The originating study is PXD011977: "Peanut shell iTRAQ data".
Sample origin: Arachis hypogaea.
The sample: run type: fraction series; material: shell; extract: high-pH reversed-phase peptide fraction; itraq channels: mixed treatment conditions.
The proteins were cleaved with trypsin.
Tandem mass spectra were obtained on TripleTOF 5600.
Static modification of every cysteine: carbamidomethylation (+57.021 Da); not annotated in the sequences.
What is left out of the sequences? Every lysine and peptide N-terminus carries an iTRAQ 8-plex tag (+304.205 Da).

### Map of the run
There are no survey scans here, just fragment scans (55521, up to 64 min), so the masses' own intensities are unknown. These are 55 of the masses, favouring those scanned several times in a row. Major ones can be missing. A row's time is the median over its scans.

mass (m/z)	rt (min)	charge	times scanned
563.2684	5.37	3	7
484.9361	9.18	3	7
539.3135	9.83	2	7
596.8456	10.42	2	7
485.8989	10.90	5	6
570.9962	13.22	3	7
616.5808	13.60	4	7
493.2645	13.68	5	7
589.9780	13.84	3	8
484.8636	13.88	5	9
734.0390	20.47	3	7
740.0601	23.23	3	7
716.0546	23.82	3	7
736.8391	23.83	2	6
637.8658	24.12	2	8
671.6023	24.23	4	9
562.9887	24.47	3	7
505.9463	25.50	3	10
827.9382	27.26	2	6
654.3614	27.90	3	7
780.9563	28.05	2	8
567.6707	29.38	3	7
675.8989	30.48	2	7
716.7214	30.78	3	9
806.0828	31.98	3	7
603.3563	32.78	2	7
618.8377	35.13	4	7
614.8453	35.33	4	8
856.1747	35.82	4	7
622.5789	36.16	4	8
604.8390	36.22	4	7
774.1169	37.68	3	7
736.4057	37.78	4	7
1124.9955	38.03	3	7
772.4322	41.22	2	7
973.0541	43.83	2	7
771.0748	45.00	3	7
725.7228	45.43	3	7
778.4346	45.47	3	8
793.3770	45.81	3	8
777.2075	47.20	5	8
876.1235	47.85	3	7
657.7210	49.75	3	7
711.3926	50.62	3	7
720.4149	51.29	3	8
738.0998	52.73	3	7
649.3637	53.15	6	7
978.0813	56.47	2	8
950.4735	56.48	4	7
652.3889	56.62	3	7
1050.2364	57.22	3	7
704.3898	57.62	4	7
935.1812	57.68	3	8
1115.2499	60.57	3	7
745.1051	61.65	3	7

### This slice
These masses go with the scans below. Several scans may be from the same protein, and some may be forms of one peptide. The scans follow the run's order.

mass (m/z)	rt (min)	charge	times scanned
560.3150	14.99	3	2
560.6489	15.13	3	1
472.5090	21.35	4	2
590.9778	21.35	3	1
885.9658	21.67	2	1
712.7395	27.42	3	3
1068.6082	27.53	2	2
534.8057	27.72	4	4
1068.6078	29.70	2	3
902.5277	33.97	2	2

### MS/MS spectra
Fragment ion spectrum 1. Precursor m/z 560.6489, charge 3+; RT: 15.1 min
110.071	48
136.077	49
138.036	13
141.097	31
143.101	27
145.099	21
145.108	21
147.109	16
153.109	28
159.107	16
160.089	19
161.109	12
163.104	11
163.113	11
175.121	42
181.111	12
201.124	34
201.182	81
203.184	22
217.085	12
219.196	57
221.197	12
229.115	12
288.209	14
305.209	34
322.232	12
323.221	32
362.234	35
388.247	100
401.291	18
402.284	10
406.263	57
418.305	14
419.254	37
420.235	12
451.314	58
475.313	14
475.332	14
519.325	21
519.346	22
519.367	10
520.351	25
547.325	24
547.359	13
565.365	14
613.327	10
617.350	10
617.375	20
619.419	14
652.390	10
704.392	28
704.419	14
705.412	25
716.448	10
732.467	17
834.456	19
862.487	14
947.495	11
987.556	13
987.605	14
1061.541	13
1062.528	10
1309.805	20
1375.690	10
Ions assigned: 175.12 is y1 +R; 288.21 is y2 +I; 401.29 is y3 +I; 617.35 is y5 +SE; 704.39 is y6 +S; 947.50 is y8 +NE; 1061.54 is y9 +N; 406.26 is b1 +T; 519.35 is b2 +I; 732.47 is b4 +VN; 520.35 is b2 iso1
Best candidate: TIVNNESSEIIR with an M+1 precursor
Confidence: 90%
Source protein: GST C-terminal domain-containing protein (Ahy_B04g070758, A0A444ZJ26)

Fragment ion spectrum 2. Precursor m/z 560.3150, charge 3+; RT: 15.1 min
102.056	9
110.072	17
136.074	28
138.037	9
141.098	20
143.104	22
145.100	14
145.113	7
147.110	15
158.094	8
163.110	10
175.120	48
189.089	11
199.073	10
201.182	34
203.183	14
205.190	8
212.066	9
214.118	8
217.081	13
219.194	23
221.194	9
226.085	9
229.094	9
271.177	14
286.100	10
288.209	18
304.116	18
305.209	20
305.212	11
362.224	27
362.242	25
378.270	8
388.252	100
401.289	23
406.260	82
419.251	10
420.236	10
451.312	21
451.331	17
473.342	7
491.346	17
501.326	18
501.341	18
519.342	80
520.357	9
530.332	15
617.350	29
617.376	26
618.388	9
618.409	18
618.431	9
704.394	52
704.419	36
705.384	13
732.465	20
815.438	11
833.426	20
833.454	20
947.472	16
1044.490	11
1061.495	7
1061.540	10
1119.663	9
Ions assigned: 175.12 is y1 +R; 288.21 is y2 +I; 401.29 is y3 +I; 530.33 is y4 +E; 617.35 is y5 +S; 704.39 is y6 +S; 833.43 is y7 +E; 947.47 is y8 +N; 1061.54 is y9 +N; 406.26 is b1 +T; 519.34 is b2 +I; 618.41 is b3 +V; 732.47 is b4 +N; 158.09 is y1-NH3; 271.18 is y2-NH3; 815.44 is y7-H2O; 1044.49 is y9-NH3; 501.34 is b2-H2O; 378.27 is a1; 491.35 is a2; 189.09 is internal ES-CO; 199.07 is internal ES-H2O; 214.12 is internal VN; 217.08 is internal ES; 229.09 is internal NN; 304.12 is internal ESS; 102.06 is Imm-E; 305.21 is whole tag
Best candidate: TIVNNESSEIIR
Confidence: 99%
Source protein: GST C-terminal domain-containing protein (Ahy_B04g070758, A0A444ZJ26)

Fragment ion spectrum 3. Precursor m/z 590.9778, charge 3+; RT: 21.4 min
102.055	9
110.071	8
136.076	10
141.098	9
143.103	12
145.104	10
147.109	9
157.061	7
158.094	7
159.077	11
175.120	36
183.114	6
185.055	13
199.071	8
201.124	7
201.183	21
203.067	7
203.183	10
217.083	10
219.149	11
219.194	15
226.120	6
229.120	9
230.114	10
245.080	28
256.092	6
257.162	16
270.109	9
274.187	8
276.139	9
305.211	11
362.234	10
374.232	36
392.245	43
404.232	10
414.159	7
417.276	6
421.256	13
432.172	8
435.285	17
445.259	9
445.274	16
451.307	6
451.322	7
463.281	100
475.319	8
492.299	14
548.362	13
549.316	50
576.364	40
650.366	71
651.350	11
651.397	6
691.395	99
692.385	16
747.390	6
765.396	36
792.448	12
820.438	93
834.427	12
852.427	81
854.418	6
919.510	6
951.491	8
Ions assigned: 175.12 is y1 +R; 274.19 is y2 +V; 421.26 is y3 +F; 492.30 is y4 +A; 549.32 is y5 +G; 650.37 is y6 +T; 765.40 is y7 +D; 852.43 is y8 +S; 951.49 is y9 +V; 392.25 is b1 +S; 463.28 is b2 +A; 576.36 is b3 +I; 691.40 is b4 +D; 820.44 is b5 +E; 919.51 is b6 +V; 158.09 is y1-NH3; 257.16 is y2-NH3; 404.23 is y3-NH3; 747.39 is y7-H2O; 834.43 is y8-H2O; 445.27 is b2-H2O; 435.29 is a2; 548.36 is a3; 792.45 is a5; 159.08 is internal TG; 185.06 is internal SD-H2O; 199.07 is internal DT-H2O; 201.12 is internal ID-CO; 203.07 is internal SD; 217.08 is internal DT; 229.12 is internal ID; 230.11 is internal TGA; 245.08 is internal DE; 102.06 is Imm-E; 305.21 is whole tag
Best candidate: SAIDEVSDTGAFVR
Confidence: 99%
Source protein: GST C-terminal domain-containing protein (Ahy_B04g070758, A0A444ZJ26)

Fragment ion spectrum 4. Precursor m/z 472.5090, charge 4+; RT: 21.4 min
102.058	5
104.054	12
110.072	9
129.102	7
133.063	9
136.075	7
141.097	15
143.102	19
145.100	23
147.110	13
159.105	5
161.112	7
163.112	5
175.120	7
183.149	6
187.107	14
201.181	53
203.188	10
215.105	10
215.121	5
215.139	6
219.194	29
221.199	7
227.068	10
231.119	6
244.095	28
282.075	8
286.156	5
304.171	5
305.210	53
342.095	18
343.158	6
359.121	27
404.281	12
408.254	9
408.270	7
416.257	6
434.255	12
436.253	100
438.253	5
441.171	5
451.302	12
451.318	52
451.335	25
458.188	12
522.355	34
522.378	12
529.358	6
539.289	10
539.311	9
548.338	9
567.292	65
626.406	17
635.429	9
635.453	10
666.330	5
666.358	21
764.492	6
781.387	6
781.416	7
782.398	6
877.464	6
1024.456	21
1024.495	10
Ions assigned: 451.32 is y1 +K; 522.36 is y2 +A; 635.43 is y3 +L; 764.49 is y4 +E; 436.25 is b1 +M; 567.29 is b2 +M; 666.36 is b3 +V; 781.39 is b4 +D; 1024.46 is b6 +QD; 408.25 is a1; 539.29 is a2; 343.16 is internal VDQ; 359.12 is internal DQD; 458.19 is internal VDQD; 104.05 is Imm-M; 305.21 is whole tag
Best candidate: MMVDQDVELAK
Confidence: 99%
Source protein: GDP-mannose 4,6-dehydratase (Ahy_Scaffold1g106663, A0A444WR57)

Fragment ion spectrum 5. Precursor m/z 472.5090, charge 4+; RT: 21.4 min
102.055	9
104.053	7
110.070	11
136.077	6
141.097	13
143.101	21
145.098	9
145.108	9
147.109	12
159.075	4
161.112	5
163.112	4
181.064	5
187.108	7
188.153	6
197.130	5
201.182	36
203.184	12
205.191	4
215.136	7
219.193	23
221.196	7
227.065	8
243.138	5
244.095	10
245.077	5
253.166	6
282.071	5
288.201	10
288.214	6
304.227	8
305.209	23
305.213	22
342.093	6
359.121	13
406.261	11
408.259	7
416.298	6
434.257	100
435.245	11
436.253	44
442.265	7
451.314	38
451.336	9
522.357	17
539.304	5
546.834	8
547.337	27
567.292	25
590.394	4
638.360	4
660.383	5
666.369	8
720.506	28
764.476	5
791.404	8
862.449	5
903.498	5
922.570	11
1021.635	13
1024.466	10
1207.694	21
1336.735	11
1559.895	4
The same precursor as scan 4 and at about the same time. Shared peaks include scan 4's b1, b2, b3, b6, y1, y2 and y4.
Ions assigned: 451.31 is y1 +K; 522.36 is y2 +A; 764.48 is y4 +EL; 436.25 is b1 +M; 567.29 is b2 +M; 666.37 is b3 +V; 1024.47 is b6 +DQD; 253.17 is y2-NH3^2; 408.26 is a1; 539.30 is a2; 638.36 is a3; 359.12 is internal DQD; 102.06 is Imm-E; 104.05 is Imm-M; 305.21 is whole tag
Best candidate: MMVDQDVELAK
Confidence: 99%
Source protein: GDP-mannose 4,6-dehydratase (Ahy_Scaffold1g106663, A0A444WR57)
Further peaks fit a co-eluting peptide: EIEDAVSDLRK (4+), giving 547.34 is b2; 720.51 is y3; 791.40 is b4; 862.45 is b5; 1021.64 is y6; 1207.69 is y8; 1336.74 is y9

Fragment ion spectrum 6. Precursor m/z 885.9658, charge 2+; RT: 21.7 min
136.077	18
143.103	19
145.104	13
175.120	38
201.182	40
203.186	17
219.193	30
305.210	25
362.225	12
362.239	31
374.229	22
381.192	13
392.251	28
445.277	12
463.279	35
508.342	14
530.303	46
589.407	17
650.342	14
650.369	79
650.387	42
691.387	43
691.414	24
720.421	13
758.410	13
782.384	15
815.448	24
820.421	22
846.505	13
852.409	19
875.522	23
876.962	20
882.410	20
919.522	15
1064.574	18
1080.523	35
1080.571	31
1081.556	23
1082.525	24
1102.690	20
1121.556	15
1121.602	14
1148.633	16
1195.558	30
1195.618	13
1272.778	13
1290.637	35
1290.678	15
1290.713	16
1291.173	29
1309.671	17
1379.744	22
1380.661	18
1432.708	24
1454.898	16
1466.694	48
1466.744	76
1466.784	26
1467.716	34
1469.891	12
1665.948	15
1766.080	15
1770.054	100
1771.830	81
Same neutral mass as scan 3, in a different charge state and at about the same time. The peaks in common include scan 3's b1, b2, b4, b5, y1, y6 and y8.
Ions assigned: 175.12 is y1 +R; 650.37 is y6; 852.41 is y8 +SD; 1080.52 is y10 +EV; 1195.56 is y11 +D; 392.25 is b1 +S; 463.28 is b2 +A; 691.39 is b4 +ID; 820.42 is b5 +E; 1121.56 is b8 +VSD; 1290.64 is y12-H2O; 445.28 is b2-H2O; 876.96 is prec-H2O^2; 305.21 is whole tag
Best candidate: SAIDEVSDTGAFVR
Confidence: 99%
Source protein: GST C-terminal domain-containing protein (Ahy_B04g070758, A0A444ZJ26)

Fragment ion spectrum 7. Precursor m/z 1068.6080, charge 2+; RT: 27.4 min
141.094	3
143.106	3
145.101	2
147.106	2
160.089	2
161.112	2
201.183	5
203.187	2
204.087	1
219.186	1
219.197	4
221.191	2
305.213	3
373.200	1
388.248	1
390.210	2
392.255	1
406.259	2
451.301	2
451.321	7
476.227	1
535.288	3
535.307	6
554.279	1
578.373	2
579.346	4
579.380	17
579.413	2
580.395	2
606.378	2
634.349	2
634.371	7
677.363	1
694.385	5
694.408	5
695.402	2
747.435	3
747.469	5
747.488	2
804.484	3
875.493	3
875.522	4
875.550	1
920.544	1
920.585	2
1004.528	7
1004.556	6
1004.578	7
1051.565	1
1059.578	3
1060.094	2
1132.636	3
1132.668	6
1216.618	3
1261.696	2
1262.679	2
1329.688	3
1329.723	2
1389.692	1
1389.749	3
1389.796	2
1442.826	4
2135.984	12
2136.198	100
Ions assigned: 451.32 is y1 +K; 579.38 is y3 +GA; 694.41 is y4 +N(+0.98); 920.59 is y6 +LL; 1132.64 is y8 +PD; 1261.70 is y9 +E; 1389.75 is y11 +GA; 406.26 is b1 +T; 535.31 is b2 +E; 634.37 is b3 +V; 747.47 is b4 +L; 804.48 is b5 +G; 875.52 is b6 +A; 1004.56 is b7 +E; 1216.62 is b9 +PD; 1329.72 is b10 +L; 1442.83 is b11 +L; 606.38 is a3; 1059.58 is prec-H2O^2; 1060.09 is prec-NH3^2; 305.21 is whole tag
Best candidate: TEVLGAEPDLLN(+0.98)GAK
Confidence: 99%
Source protein: GST C-terminal domain-containing protein (Ahy_B04g070758, A0A444ZJ26)

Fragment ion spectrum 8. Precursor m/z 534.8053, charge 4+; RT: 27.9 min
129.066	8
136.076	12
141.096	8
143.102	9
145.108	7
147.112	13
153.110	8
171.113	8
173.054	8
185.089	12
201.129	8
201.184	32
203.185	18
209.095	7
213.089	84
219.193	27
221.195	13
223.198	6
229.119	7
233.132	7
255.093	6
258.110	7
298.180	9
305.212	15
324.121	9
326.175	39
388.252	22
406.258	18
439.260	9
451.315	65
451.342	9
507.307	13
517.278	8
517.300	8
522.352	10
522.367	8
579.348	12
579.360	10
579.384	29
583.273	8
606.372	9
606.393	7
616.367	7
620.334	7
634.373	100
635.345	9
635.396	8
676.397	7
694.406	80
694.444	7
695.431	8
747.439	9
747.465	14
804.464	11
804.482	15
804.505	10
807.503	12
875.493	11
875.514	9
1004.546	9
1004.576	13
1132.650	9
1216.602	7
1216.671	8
The same neutral mass as scan 7, at another charge. Shared peaks include that scan's b4, b5, b6, b7, y1, y3, y4 and y8.
Ions assigned: 451.32 is y1 +K; 522.35 is y2 +A; 579.38 is y3 +G; 694.41 is y4 +N(+0.98); 807.50 is y5 +L; 1132.65 is y8 +PDL; 406.26 is b1 +T; 634.37 is b3 +EV; 747.47 is b4 +L; 804.48 is b5 +G; 875.51 is b6 +A; 1004.55 is b7 +E; 676.40 is y4-H2O; 517.30 is b2-H2O; 616.37 is b3-H2O; 507.31 is a2; 606.37 is a3; 129.07 is internal GA; 171.11 is internal LG; 173.05 is internal N(+0.98)G; 213.09 is internal PD; 229.12 is internal EV; 258.11 is internal GAE; 305.21 is whole tag
Best candidate: TEVLGAEPDLLN(+0.98)GAK
Confidence: 99%
Source protein: GST C-terminal domain-containing protein (Ahy_B04g070758, A0A444ZJ26)

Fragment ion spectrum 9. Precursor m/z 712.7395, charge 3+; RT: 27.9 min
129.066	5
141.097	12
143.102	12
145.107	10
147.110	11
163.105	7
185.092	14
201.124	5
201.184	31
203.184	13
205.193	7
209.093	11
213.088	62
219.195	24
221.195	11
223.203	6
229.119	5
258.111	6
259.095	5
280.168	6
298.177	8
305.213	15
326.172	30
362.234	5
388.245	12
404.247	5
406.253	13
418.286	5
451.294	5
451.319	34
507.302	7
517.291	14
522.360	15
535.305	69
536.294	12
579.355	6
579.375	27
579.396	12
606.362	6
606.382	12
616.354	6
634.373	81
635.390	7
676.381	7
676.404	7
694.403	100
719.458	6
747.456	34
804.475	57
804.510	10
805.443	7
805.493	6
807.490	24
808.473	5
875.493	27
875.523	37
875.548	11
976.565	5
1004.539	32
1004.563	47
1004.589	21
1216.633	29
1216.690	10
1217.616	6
Same neutral mass as scan 8, in a different charge state and at about the same time. The peaks in common include scan 8's b5, b6, b7, y1, y2, y3, y4 and y5.
Ions assigned: 451.32 is y1 +K; 522.36 is y2 +A; 579.38 is y3 +G; 694.40 is y4 +N(+0.98); 807.49 is y5 +L; 404.25 is y5^2; 406.25 is b1 +T; 535.31 is b2 +E; 634.37 is b3 +V; 747.46 is b4 +L; 804.48 is b5 +G; 875.52 is b6 +A; 1004.56 is b7 +E; 1216.63 is b9 +PD; 517.29 is b2-H2O; 616.35 is b3-H2O; 507.30 is a2; 606.38 is a3; 719.46 is a4; 976.57 is a7; 129.07 is internal GA; 185.09 is internal PD-CO; 201.12 is internal EV-CO; 213.09 is internal PD; 229.12 is internal EV; 258.11 is internal GAE; 326.17 is internal PDL; 305.21 is whole tag
Best candidate: TEVLGAEPDLLN(+0.98)GAK
Confidence: 99%
Source protein: GST C-terminal domain-containing protein (Ahy_B04g070758, A0A444ZJ26)

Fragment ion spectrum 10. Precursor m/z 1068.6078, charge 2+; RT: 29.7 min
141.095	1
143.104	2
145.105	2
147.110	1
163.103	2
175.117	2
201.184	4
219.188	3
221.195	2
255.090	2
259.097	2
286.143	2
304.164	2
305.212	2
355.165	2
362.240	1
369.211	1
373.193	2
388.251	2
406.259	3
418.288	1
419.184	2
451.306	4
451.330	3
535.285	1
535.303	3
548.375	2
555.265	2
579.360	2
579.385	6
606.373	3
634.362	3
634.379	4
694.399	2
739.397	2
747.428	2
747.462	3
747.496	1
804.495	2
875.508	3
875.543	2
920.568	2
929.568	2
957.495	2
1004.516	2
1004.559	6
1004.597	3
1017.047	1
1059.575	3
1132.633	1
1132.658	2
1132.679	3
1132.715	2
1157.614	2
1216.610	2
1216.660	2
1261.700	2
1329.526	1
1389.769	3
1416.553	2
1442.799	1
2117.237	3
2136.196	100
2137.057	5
Same precursor as scan 7, but 2 min later. The peaks in common include that scan's b7, b11, y3, y4, y6, y8, y9 and y11.
Ions assigned: 579.39 is y3 +GAK; 694.40 is y4 +N(+0.98); 920.57 is y6 +LL; 1132.66 is y8 +PD; 1261.70 is y9 +E; 1389.77 is y11 +GA; 406.26 is b1 +T; 535.30 is b2 +E; 634.38 is b3 +V; 747.46 is b4 +L; 875.51 is b6 +GA; 1004.56 is b7 +E; 1216.66 is b9 +PD; 1442.80 is b11 +LL; 606.37 is a3; 2136.20 is prec; 305.21 is whole tag
Best candidate: TEVLGAEPDLLN(+0.98)GAK
Confidence: 99%
Source protein: GST C-terminal domain-containing protein (Ahy_B04g070758, A0A444ZJ26)

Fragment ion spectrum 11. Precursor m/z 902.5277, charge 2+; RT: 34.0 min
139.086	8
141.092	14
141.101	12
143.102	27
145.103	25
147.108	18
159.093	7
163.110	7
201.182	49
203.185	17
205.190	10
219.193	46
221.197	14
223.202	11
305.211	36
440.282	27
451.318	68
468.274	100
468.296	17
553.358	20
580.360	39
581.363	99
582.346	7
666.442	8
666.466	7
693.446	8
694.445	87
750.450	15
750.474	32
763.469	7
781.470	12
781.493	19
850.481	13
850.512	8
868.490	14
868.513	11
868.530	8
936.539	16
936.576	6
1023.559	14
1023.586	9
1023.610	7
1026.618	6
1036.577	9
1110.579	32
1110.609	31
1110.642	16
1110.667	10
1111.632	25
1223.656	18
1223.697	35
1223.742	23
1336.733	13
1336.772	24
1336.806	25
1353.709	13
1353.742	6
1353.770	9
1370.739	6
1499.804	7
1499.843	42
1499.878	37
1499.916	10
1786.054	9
Ions assigned: 451.32 is y1 +K; 580.36 is y2 +E; 693.45 is y3 +I; 750.47 is y4 +G; 936.54 is y5 +W; 1023.59 is y6 +S; 1110.61 is y7 +S; 1223.70 is y8 +I; 1336.77 is y9 +L; 468.27 is b1 +Y; 581.36 is b2 +L; 694.45 is b3 +I; 781.47 is b4 +S; 868.51 is b5 +S; 1353.74 is b9; 763.47 is b4-H2O; 850.51 is b5-H2O; 1036.58 is b6-H2O; 440.28 is a1; 553.36 is a2; 666.44 is a3; 159.09 is Imm-W; 305.21 is whole tag
Best candidate: YLISSWGIEK
Confidence: 99%
Source protein: Sulfite reductase [ferredoxin], chloroplastic (Ahy_B03g067018, A0A445A5G2)

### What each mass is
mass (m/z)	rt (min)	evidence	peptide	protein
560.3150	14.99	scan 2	TIVNNESSEIIR	GST C-terminal domain-containing protein (A0A444ZJ26)
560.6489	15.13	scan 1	TIVNNESSEIIR with an M+1 precursor	GST C-terminal domain-containing protein (A0A444ZJ26)
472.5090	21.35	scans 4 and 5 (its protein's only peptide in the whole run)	MMVDQDVELAK	GDP-mannose 4,6-dehydratase (A0A444WR57) (rests on one peptide)
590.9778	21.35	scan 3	SAIDEVSDTGAFVR	GST C-terminal domain-containing protein (A0A444ZJ26)
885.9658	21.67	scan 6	SAIDEVSDTGAFVR	GST C-terminal domain-containing protein (A0A444ZJ26)
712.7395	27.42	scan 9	TEVLGAEPDLLN(+0.98)GAK	GST C-terminal domain-containing protein (A0A444ZJ26)
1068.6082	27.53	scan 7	TEVLGAEPDLLN(+0.98)GAK	GST C-terminal domain-containing protein (A0A444ZJ26)
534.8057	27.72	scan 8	TEVLGAEPDLLN(+0.98)GAK	GST C-terminal domain-containing protein (A0A444ZJ26)
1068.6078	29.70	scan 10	TEVLGAEPDLLN(+0.98)GAK	GST C-terminal domain-containing protein (A0A444ZJ26)
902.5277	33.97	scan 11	YLISSWGIEK	Sulfite reductase [ferredoxin], chloroplastic (A0A445A5G2)

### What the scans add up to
- Scans 1, 2, 3, 6, 7, 8, 9 and 10: 3 peptides of GST C-terminal domain-containing protein (Ahy_B04g070758, A0A444ZJ26). These scans cover residues 4-17, 96-110 and 139-150 of its 325 residues.